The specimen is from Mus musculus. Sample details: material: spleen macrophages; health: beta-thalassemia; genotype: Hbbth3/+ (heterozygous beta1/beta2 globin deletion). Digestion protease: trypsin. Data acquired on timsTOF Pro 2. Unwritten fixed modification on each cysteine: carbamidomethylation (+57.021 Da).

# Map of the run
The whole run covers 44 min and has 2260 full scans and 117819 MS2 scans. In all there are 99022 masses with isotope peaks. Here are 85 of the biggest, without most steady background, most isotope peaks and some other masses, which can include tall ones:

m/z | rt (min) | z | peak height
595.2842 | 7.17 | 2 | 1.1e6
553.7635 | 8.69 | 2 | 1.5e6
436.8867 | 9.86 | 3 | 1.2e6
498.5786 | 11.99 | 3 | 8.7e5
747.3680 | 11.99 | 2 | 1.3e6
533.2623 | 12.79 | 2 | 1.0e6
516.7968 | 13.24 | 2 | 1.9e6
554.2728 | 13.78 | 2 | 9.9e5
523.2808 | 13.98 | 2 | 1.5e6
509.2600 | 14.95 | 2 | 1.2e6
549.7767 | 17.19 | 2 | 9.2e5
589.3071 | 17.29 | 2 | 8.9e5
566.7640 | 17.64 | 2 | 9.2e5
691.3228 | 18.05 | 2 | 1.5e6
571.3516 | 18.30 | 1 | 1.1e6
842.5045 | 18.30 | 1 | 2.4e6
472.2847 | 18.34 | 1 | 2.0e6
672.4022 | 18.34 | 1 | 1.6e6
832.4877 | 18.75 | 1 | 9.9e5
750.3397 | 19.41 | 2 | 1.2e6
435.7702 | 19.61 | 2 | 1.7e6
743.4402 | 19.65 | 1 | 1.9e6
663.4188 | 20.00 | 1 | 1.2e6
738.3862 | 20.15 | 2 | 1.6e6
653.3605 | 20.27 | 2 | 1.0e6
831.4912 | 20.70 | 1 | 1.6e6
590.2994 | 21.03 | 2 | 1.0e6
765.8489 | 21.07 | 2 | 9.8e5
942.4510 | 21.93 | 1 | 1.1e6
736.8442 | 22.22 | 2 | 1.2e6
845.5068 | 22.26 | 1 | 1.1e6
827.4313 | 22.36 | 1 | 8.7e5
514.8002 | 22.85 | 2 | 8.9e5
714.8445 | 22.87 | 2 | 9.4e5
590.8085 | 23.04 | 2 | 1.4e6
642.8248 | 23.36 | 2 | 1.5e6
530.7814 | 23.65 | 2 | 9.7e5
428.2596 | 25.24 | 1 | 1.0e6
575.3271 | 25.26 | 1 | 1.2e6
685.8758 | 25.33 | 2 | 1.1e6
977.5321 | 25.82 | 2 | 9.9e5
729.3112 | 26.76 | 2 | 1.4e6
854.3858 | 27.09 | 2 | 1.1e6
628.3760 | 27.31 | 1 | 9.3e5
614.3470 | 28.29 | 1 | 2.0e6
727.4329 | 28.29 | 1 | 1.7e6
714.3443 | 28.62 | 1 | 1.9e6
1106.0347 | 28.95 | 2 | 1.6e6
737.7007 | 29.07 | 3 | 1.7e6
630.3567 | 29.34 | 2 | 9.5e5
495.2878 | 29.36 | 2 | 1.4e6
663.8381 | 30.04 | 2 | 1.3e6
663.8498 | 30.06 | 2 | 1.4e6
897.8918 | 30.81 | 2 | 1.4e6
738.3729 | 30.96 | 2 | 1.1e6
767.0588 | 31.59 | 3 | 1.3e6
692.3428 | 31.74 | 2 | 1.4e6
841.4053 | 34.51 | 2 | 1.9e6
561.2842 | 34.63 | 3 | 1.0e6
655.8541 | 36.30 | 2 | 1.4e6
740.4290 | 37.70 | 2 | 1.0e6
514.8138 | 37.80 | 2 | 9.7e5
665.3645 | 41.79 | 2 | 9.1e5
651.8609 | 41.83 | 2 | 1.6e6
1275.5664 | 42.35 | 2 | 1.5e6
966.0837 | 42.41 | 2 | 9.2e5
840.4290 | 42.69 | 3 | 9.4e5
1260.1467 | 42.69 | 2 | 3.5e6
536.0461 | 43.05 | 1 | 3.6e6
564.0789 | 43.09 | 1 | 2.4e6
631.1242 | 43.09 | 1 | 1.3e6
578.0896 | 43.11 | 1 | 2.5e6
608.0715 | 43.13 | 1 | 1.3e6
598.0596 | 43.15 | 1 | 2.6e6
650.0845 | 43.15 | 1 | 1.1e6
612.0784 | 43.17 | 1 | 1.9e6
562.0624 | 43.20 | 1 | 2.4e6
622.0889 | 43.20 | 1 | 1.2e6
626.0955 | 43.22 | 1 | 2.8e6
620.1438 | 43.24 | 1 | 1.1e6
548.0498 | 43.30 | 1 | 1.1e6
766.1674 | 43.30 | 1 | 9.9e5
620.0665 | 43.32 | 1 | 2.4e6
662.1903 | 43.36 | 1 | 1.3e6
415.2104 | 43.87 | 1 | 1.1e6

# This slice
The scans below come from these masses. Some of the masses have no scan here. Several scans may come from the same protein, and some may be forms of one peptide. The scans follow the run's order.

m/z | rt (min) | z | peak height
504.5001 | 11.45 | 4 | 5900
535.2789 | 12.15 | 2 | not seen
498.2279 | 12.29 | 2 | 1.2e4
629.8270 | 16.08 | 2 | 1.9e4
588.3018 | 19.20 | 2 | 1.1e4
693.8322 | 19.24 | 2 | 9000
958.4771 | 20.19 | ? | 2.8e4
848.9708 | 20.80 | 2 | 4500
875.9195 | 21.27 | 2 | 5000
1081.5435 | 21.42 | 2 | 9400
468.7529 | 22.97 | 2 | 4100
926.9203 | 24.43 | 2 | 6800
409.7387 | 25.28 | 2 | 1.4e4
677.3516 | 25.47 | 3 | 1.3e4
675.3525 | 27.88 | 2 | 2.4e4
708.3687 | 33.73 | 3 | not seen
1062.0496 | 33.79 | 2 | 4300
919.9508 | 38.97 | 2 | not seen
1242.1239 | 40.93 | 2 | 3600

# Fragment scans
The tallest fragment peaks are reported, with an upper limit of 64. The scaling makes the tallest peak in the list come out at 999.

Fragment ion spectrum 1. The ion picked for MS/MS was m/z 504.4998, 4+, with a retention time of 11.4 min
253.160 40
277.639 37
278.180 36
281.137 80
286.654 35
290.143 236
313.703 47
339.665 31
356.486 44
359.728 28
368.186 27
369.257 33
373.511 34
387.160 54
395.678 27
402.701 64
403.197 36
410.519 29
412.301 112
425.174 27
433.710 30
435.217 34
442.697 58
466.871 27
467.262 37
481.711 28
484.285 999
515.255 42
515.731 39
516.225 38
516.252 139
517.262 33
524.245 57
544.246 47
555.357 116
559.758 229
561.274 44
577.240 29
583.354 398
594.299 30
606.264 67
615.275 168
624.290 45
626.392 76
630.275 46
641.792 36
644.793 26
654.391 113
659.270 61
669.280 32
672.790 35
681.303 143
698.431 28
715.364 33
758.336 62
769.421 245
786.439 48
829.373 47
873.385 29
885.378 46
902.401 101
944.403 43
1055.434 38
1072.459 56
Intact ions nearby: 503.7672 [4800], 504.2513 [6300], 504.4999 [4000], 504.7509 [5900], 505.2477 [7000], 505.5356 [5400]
Assignments: 583.35 b5, 769.42 b7, 555.36 a5, 654.39 b6, 626.39 a6, 339.67 y6-H2O 2+
Peptide candidates:
#1 LLVEQADQGAFFGEEKSF [0.60]
Source protein: Disks large homolog 5 N-terminal domain-containing protein (1700024B05Rik, Q9DA05), if the peptide is right

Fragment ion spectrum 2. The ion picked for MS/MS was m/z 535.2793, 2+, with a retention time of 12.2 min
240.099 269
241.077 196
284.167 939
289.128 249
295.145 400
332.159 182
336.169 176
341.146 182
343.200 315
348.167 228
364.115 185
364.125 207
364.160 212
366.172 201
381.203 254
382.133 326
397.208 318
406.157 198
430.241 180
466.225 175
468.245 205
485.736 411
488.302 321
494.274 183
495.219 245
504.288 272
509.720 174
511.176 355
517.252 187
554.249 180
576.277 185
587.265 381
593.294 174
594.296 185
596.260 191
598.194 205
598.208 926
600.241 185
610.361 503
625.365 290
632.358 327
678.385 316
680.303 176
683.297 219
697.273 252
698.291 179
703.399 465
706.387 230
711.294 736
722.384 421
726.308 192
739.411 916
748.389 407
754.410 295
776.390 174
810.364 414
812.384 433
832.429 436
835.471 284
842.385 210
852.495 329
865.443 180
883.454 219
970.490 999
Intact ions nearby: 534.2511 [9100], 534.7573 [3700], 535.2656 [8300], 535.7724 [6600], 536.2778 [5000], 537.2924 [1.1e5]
Assignments: 970.49 y8, 810.36 b7, 485.74 y8 2+, 488.30 y4, 754.41 y6, 625.37 y5, 697.27 b6, 883.45 y7, 865.44 y7-H2O
Peptide candidates:
#1 VSEEHDILK [0.99]
Source protein: Hematopoietic lineage cell-specific protein (Hcls1, P49710)

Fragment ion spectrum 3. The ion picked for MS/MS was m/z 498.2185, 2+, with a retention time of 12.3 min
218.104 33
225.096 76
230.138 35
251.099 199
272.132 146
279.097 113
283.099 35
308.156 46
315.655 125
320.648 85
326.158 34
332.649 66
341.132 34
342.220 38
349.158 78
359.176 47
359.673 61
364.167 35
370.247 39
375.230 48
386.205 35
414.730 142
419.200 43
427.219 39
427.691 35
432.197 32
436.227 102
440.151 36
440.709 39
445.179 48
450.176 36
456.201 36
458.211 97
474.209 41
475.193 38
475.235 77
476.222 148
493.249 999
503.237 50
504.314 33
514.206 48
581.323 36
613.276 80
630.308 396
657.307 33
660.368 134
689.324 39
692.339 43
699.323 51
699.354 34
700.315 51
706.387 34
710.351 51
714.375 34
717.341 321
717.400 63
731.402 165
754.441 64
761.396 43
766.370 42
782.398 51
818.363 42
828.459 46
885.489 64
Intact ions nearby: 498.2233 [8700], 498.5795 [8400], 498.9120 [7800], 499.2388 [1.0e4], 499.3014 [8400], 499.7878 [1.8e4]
Assignments: 493.25 y5, 630.31 y6, 717.34 y7, 251.10 a2, 476.22 y5-NH3, 272.13 y3-NH3, 315.66 y6 2+, 279.10 b2, 436.23 y4, 613.28 y6-NH3, 225.10 internal-SH, 700.32 y7-NH3, 699.32 y7-H2O, 445.18 internal-YSHG, 359.18 y7 2+, 419.20 y4-NH3, 440.71 y8 2+, 432.20 y8-NH3 2+
Peptide candidates:
#1 DYSHGFGGR [0.99]
Source protein: Hematopoietic lineage cell-specific protein (Hcls1, P49710)

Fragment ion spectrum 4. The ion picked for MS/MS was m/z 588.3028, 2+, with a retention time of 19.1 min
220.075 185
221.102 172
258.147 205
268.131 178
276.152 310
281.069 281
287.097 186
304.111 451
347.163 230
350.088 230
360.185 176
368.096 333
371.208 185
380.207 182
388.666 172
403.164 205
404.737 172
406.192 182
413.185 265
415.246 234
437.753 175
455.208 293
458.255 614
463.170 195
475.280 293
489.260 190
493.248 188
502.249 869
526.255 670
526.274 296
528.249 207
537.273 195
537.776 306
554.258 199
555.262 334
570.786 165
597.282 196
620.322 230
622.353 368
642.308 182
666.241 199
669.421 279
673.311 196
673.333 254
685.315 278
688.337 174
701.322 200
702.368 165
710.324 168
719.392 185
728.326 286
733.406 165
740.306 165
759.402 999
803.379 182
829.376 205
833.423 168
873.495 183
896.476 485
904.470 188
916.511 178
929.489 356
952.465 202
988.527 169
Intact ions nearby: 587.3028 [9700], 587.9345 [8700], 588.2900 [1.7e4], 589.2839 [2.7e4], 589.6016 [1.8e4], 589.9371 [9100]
Assignments: 759.40 y6, 526.26 a5, 458.26 y4-NH3, 304.11 b3, 622.35 y5, 537.78 y9 2+, 526.27 internal-LHFQ, 475.28 y4, 829.38 b7, 701.32 b6, 554.26 b5, 371.21 y6-H2O 2+, 380.21 y6 2+, 406.19 b7-H2O 2+
Peptide candidates:
#1 TSDLHFQISK [0.99]
Source protein: Heterogeneous nuclear ribonucleoprotein U-like protein 2 (Hnrnpul2, Q00PI9)

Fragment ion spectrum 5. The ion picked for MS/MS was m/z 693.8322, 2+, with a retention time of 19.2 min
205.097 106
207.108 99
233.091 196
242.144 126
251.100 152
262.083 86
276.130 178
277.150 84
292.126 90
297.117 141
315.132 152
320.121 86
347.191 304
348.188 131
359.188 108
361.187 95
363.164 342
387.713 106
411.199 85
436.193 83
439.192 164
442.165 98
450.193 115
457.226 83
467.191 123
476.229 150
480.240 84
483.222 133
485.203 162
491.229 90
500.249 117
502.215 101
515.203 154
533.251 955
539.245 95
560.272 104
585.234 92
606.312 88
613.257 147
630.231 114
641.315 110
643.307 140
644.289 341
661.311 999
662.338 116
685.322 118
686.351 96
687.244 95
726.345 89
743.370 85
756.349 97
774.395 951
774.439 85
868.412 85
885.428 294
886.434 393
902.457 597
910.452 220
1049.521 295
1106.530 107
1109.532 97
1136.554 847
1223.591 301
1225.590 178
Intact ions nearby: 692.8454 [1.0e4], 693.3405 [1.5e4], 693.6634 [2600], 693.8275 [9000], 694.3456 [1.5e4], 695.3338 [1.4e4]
Assignments: 661.31 y6, 533.25 y5, 774.40 y7, 1136.55 y10, 902.46 y8, 363.16 internal-SFQ, 644.29 y6-NH3, 347.19 y3, 1223.59 y11, 1049.52 y9, 885.43 y8-NH3, 233.09 b2-H2O, 485.20 b4, 251.10 b2, 476.23 y4, 613.26 b5, 643.31 y6-H2O, 467.19 b4-H2O, 685.32 parent-NH3 2+, 450.19 internal-SSFQ, 560.27 y10-NH3 2+, 726.35 b6, 320.12 b3-H2O
Peptide candidates:
#1 YSSFQIQGEAEK [0.99]
Source protein: Ficolin-2 (Fcn2, O70497)

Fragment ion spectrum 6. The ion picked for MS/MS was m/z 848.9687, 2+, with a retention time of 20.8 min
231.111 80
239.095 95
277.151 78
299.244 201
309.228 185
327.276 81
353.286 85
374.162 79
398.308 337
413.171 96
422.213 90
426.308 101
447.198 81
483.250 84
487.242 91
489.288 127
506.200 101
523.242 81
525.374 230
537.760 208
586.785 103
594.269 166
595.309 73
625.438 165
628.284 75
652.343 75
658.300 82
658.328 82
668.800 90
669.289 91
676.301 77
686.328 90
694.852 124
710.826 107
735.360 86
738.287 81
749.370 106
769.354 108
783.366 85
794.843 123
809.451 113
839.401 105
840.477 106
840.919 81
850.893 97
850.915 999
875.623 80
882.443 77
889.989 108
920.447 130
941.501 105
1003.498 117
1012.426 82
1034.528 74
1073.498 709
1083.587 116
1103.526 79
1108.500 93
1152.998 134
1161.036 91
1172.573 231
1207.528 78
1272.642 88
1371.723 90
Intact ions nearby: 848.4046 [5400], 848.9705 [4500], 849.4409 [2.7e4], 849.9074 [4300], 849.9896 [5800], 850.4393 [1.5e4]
Assignments: 1073.50 y8, 398.31 a4, 1172.57 y9, 525.37 b5, 299.24 a3, 309.23 b3-H2O, 489.29 y3, 586.79 y9 2+, 426.31 b4
Peptide candidates:
#1 KVVVVVPNEEDWKR [0.90]
Source protein: Heterogeneous nuclear ribonucleoprotein U-like protein 2 (Hnrnpul2, Q00PI9)

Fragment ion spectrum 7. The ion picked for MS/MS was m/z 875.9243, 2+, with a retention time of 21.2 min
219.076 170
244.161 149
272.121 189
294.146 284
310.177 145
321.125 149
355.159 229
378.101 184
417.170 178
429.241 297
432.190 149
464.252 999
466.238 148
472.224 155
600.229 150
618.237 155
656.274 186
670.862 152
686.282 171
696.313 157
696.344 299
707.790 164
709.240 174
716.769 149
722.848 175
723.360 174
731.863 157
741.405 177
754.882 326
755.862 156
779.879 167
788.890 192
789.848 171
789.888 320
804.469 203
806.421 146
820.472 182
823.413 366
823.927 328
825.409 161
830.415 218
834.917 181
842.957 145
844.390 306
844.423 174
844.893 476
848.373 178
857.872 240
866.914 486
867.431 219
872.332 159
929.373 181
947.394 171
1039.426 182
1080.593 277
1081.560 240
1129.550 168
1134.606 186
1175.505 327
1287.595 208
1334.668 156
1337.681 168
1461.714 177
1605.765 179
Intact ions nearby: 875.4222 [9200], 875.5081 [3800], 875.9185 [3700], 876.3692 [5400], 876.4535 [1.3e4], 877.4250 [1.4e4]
Assignments: 464.25 y4, 866.91 parent-H2O 2+, 823.41 y21-H2O 2+, 696.34 y17 2+, 294.15 y2, 1287.60 b18, 804.47 y8, 788.89 y20 2+, 929.37 b14-H2O, 417.17 b6, 947.39 b14, 779.88 y20-H2O 2+, 1334.67 y16, 618.24 b9, 600.23 b9-H2O
Peptide candidates:
#1 SSGAGGGGSGGSGAGGLIGLM[Oxidation]K [0.90]
Source protein: E3 ubiquitin-protein ligase CBL (Cbl, P22682)

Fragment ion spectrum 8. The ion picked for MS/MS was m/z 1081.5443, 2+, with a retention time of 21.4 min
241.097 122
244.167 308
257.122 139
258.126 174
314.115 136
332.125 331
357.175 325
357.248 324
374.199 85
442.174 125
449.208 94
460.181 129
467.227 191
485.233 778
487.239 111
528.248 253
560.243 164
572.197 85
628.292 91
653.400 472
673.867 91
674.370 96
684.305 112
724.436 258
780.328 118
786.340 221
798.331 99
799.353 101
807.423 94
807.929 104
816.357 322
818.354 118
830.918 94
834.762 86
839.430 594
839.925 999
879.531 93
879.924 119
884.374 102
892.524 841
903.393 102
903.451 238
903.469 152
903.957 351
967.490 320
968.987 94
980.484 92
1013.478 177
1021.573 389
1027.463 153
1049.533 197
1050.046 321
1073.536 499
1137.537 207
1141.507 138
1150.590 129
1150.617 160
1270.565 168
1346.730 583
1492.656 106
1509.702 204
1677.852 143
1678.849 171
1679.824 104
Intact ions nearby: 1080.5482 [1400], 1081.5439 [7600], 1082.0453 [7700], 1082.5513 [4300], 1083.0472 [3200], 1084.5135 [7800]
Assignments: 839.93 y16 2+ isotope, 892.52 y9, 485.23 b4, 839.43 y16 2+, 1346.73 y13, 653.40 y6, 1021.57 y10, 903.96 y17 2+ isotope, 332.13 internal-PSM[Oxidation], 357.18 b3, 357.25 y3, 816.36 b7, 967.49 y18 2+, 244.17 y2, 724.44 y7, 528.25 internal-PSM[Oxidation]PV, 903.45 y17 2+, 1509.70 b14, 467.23 b4-H2O, 1678.85 y16 isotope, 1270.57 b11, 1150.62 y11, 1677.85 y16, 1141.51 b10, 314.12 internal-PSM[Oxidation]-H2O, 1492.66 b14-NH3, 798.33 b7-H2O, 674.37 y13 2+ isotope, 830.92 y16-NH3 2+, 673.87 y13 2+
Peptide candidates:
#1 EVQQPSM[Oxidation]PVEEPAAPAQLPK [0.99]
Source protein: Hematopoietic lineage cell-specific protein (Hcls1, P49710)

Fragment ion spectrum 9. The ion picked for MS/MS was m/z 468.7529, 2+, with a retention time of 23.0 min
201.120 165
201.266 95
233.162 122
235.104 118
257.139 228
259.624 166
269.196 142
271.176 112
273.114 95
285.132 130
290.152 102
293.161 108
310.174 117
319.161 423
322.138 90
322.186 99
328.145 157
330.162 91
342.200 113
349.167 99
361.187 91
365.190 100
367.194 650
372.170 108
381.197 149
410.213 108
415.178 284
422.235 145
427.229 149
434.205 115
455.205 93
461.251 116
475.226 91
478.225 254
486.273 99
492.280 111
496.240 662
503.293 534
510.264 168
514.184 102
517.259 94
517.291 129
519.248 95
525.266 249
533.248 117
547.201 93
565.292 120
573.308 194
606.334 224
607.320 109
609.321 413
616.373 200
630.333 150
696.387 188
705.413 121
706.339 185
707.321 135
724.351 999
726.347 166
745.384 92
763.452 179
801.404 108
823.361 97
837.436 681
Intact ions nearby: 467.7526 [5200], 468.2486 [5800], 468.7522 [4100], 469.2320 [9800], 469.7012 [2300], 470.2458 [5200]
Assignments: 724.35 y6, 837.44 y7, 496.24 y4, 367.19 y3, 609.32 y5, 415.18 internal-DLEG, 478.23 y4-H2O, 706.34 y6-H2O, 707.32 y6-NH3, 310.17 y2, 342.20 internal-LDL, 410.21 y7-H2O 2+
Peptide candidates:
#1 VLDLEGYK [0.98]
Source protein: Ficolin-2 (Fcn2, O70497)

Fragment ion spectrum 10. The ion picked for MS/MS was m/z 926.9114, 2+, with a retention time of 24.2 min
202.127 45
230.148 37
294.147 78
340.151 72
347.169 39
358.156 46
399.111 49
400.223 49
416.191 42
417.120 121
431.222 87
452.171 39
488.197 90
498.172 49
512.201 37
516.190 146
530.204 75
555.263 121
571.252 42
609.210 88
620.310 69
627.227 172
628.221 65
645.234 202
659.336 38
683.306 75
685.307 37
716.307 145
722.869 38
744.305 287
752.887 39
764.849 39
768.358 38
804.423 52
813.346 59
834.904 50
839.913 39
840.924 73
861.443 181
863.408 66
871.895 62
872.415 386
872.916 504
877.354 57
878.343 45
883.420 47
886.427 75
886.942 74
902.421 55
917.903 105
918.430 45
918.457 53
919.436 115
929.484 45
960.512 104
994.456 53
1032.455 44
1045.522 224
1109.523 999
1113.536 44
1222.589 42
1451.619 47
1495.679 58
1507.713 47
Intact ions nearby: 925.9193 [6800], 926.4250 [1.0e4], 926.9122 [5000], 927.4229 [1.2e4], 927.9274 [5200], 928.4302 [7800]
Assignments: 1109.52 y9, 744.31 b7, 1045.52 y9-CH4SO, 645.23 b6, 627.23 b6-H2O, 716.31 a7, 417.12 internal-EGDD, 555.26 y9 2+, 917.90 parent-H2O 2+, 294.15 y2, 530.20 b5, 683.31 y5, 340.15 b3-H2O, 1495.68 y13, 994.46 y8-H2O, 883.42 y7, 358.16 b3, 230.15 y2-CH4SO, 512.20 b5-H2O
Peptide candidates:
#1 EVEGDDVPESIM[Oxidation]LEM[Oxidation]K [0.90]
Source protein: Heterogeneous nuclear ribonucleoprotein U-like protein 2 (Hnrnpul2, Q00PI9)

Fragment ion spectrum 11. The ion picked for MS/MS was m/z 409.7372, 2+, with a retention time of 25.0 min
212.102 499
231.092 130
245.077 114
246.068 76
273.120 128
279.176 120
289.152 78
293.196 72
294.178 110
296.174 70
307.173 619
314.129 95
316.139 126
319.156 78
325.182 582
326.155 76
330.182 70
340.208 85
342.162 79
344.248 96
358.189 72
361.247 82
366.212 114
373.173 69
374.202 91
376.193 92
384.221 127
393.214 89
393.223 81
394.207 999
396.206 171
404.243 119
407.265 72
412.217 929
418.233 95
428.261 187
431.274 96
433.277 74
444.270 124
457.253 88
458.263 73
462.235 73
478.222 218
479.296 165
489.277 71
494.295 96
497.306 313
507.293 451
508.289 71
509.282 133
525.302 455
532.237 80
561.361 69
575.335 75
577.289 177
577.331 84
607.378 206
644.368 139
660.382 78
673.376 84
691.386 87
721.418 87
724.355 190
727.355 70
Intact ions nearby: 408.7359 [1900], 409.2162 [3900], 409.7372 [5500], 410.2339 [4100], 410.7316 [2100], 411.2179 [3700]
Assignments: 394.21 b4-H2O, 412.22 b4, 307.17 b3-H2O, 325.18 b3, 212.10 b2, 525.30 b5, 507.29 b5-H2O, 497.31 a5, 607.38 y5, 384.22 a4, 294.18 y2, 494.30 y4, 407.27 y3
Peptide candidates:
#1 QT[Dehydrated]ISLFK [0.70]
Source protein: E3 ubiquitin-protein ligase CBL (Cbl, P22682), if the peptide is right

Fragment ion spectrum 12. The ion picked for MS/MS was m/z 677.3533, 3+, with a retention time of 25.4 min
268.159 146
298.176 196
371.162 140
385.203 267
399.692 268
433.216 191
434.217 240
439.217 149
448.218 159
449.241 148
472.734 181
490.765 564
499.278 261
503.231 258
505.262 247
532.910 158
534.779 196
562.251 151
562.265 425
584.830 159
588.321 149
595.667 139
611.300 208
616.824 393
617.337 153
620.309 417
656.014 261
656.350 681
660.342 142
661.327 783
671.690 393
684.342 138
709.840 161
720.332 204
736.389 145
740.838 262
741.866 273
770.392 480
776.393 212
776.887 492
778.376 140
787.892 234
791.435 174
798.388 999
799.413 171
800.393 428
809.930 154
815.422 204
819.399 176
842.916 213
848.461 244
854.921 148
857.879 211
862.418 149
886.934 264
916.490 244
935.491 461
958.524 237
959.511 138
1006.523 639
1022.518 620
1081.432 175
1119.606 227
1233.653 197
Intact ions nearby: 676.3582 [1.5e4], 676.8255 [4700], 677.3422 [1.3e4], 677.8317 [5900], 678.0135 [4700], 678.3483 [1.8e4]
Assignments: 798.39 b7, 661.33 b6, 1022.52 y10, 776.89 b15 2+, 770.39 a7, 935.49 y9, 562.27 b5, 620.31 b12 2+, 616.82 y12 2+, 399.69 b7 2+, 656.01 parent-CH4SO 3+, 503.23 internal-HEVH, 848.46 y8, 958.52 y10-CH4SO, 611.30 b12-H2O 2+, 298.18 internal-PIS, 433.22 b4, 791.44 y7, 799.41 y15 2+, 448.22 b8 2+, 584.83 y12-CH4SO 2+, 439.22 b8-H2O 2+, 660.34 y6-H2O
Peptide candidates:
#1 [Gln->pyro-Glu]-QALHEVHPISSGLEAM[Oxidation]ALK [0.99]
Source protein: E3 ubiquitin-protein ligase CBL (Cbl, P22682)

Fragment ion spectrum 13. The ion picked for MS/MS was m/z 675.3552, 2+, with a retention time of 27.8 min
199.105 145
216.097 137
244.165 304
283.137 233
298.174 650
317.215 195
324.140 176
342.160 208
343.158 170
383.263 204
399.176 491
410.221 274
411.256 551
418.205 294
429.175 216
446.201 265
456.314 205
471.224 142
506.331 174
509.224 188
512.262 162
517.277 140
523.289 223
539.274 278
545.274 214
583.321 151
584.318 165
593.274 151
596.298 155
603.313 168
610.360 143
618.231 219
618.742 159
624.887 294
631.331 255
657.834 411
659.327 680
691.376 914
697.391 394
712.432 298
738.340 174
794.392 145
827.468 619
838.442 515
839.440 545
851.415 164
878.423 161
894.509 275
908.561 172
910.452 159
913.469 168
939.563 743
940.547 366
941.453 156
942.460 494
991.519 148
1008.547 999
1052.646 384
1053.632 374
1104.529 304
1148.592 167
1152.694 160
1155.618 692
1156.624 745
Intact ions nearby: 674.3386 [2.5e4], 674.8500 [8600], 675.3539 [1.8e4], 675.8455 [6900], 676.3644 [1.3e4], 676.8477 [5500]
Assignments: 1008.55 y9, 691.38 y6, 1156.62 y10 isotope, 1155.62 y10, 659.33 b6, 839.44 y7 isotope, 838.44 y7, 399.18 b4, 1104.53 b10, 446.20 internal-PANY, 631.33 a6, 283.14 internal-PAN, 523.29 y4, 545.27 internal-PANYV, 342.16 b3, 324.14 b3-H2O, 913.47 a9, 512.26 b5, 941.45 b9, 991.52 y9-NH3
Peptide candidates:
#1 GHFGLFPANYVK [0.99]
Source protein: Hematopoietic lineage cell-specific protein (Hcls1, P49710)

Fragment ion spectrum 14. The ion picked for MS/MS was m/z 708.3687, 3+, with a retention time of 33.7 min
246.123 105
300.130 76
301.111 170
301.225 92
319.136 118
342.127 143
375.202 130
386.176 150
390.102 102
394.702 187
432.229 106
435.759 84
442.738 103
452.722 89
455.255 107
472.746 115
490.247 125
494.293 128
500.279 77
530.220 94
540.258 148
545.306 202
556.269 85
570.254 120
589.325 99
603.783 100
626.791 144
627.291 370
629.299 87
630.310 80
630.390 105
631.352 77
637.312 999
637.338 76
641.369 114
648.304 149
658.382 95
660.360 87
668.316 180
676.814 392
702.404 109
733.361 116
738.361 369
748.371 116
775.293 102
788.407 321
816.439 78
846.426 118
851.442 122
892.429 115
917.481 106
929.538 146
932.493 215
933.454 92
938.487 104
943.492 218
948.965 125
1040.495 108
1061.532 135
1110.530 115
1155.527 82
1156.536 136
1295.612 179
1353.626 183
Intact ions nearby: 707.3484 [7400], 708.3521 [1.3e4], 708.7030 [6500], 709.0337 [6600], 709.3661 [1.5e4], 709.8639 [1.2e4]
Assignments: 637.31 y5, 676.81 y14 2+, 738.36 y6, 668.32 y14-NH3 2+, 1295.61 y13, 301.11 internal-GAGD, 386.18 y3-NH3, 648.30 y13 2+, 540.26 y4, 375.20 internal-NFL, 494.29 b5-NH3, 948.97 y19 2+, 851.44 y7, 319.14 internal-GNF, 733.36 y15 2+, 1110.53 y10, 892.43 y18 2+, 641.37 b6-NH3, 630.39 a6, 938.49 y8, 658.38 b6
Peptide candidates:
#1 LILGNFLGGGAGDSLTPHNNR [0.99]
Source protein: Ficolin-2 (Fcn2, O70497)

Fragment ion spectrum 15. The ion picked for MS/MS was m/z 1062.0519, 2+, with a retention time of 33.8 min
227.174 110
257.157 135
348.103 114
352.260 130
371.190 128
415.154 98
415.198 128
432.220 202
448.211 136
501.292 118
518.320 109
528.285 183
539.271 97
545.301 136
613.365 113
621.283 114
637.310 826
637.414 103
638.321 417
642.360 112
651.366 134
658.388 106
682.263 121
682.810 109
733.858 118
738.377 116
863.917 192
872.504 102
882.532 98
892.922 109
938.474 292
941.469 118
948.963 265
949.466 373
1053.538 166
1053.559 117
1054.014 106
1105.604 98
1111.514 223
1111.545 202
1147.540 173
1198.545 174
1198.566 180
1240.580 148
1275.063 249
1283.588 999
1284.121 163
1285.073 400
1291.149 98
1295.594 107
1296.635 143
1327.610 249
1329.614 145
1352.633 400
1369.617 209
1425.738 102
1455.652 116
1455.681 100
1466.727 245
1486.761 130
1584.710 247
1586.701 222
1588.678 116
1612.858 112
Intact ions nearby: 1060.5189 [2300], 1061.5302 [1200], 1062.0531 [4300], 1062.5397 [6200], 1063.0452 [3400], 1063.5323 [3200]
The same neutral mass as scan 14, in a different charge state and at about the same time. Recurring here: scan 14's b6, y5, y6, y8, y13 and y19 2+.
Assignments: 637.31 y5, 1352.63 y14, 949.47 y19 2+ isotope, 938.47 y8, 948.96 y19 2+, 432.22 internal-LGNF, 863.92 y17 2+, 1053.54 parent-NH3 2+, 1486.76 b16, 1053.56 b12-NH3, 738.38 y6, 227.17 b2, 1295.59 y13, 658.39 b6
Peptide candidates:
#1 LILGNFLGGGAGDSLTPHNNR [0.90]
Source protein: Ficolin-2 (Fcn2, O70497)

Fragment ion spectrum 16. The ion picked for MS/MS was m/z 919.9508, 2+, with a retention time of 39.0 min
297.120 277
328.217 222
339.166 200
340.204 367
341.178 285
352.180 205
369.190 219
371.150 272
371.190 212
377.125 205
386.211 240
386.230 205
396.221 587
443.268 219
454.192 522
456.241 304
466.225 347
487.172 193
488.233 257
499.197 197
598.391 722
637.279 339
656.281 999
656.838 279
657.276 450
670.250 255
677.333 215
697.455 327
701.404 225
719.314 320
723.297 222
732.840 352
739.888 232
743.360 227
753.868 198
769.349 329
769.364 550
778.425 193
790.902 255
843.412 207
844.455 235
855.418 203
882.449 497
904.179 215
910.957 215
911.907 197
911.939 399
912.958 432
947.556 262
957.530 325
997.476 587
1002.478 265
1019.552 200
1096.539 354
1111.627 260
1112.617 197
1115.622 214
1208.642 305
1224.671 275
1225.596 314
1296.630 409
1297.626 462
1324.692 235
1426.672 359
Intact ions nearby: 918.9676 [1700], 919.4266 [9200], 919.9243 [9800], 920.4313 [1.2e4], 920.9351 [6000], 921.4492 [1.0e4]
Assignments: 656.28 y5, 396.22 b4-H2O, 997.48 y8, 769.36 y6, 882.45 y7, 1297.63 y11 isotope, 1296.63 y11, 1096.54 y9, 1225.60 y10, 743.36 b7, 910.96 parent-H2O 2+, 753.87 y13-H2O 2+
Peptide candidates:
#1 NLSVEAEVDLLSYCAR [0.90]
Source protein: Inactive ubiquitin thioesterase OTULINL (Otulinl, Q3TVP5)

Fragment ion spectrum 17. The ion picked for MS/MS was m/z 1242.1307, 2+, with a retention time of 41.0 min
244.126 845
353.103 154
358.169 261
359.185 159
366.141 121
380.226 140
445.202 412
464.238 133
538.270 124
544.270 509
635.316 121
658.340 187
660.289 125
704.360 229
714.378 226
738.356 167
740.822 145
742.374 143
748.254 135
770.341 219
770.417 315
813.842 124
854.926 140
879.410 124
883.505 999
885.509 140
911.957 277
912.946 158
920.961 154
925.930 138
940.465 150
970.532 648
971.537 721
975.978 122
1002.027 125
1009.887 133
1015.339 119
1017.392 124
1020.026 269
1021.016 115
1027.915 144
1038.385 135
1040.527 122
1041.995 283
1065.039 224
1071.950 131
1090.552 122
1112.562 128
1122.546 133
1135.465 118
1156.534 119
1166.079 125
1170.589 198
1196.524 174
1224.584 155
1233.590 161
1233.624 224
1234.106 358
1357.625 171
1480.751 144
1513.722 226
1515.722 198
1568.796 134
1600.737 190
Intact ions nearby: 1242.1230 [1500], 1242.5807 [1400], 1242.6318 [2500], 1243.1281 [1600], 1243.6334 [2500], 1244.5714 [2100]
Assignments: 883.51 b8, 244.13 y2, 971.54 b9 isotope, 970.53 b9, 544.27 y5, 445.20 y4, 770.42 b7, 911.96 b17-H2O 2+, 1020.03 b19 2+, 358.17 y3, 714.38 y7, 1513.72 y14, 1233.62 parent-NH3 2+, 1600.74 y15, 920.96 b17 2+, 1480.75 b13
Peptide candidates:
#1 HYTIAALLSPYSYSTTAVVSNPQ [0.90]
Source protein: Transthyretin (Ttr, P07309)

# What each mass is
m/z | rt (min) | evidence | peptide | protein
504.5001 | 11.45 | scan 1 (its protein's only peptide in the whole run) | LLVEQADQGAFFGEEKSF (uncertain) | Disks large homolog 5 N-terminal domain-containing protein (Q9DA05), if the peptide is right (rests on one peptide)
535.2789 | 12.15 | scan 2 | VSEEHDILK | Hcls1
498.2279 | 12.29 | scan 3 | DYSHGFGGR | Hcls1
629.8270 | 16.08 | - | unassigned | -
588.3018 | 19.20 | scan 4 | TSDLHFQISK | Hnrnpul2
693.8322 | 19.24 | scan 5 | YSSFQIQGEAEK | Fcn2
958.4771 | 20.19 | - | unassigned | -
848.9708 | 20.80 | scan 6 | KVVVVVPNEEDWKR | Hnrnpul2
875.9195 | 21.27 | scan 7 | SSGAGGGGSGGSGAGGLIGLM[Oxidation]K | Cbl
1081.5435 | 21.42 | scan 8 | EVQQPSM[Oxidation]PVEEPAAPAQLPK | Hcls1
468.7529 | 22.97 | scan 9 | VLDLEGYK | Fcn2
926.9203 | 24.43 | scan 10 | EVEGDDVPESIM[Oxidation]LEM[Oxidation]K | Hnrnpul2
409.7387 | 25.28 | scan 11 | QT[Dehydrated]ISLFK (uncertain) | Cbl, if the peptide is right
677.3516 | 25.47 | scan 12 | [Gln->pyro-Glu]-QALHEVHPISSGLEAM[Oxidation]ALK | Cbl
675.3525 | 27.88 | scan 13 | GHFGLFPANYVK | Hcls1
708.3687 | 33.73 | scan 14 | LILGNFLGGGAGDSLTPHNNR | Fcn2
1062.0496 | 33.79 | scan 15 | LILGNFLGGGAGDSLTPHNNR | Fcn2
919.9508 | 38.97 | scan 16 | NLSVEAEVDLLSYCAR | Otulinl
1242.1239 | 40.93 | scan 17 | HYTIAALLSPYSYSTTAVVSNPQ | Ttr

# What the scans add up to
- Scans 2, 3, 8 and 13: 4 peptides of Hematopoietic lineage cell-specific protein (Hcls1, P49710). These scans cover residues 61-69, 152-160, 277-296 and 473-484 of its 486 residues.
- Scans 4, 6 and 10: 3 peptides of Heterogeneous nuclear ribonucleoprotein U-like protein 2 (Hnrnpul2, Q00PI9). These scans cover residues 250-259, 556-569 and 576-591 of its 745 residues.
- Scans 5, 9, 14 and 15: 3 peptides of Ficolin-2 (Fcn2, O70497). These scans cover residues 26-33, 208-219 and 222-242 of its 314 residues.
- Scans 7 and 12: 2 peptides of E3 ubiquitin-protein ligase CBL (Cbl, P22682). These scans cover residues 8-29 and 205-223 of its 913 residues. Scan 11 may belong here too.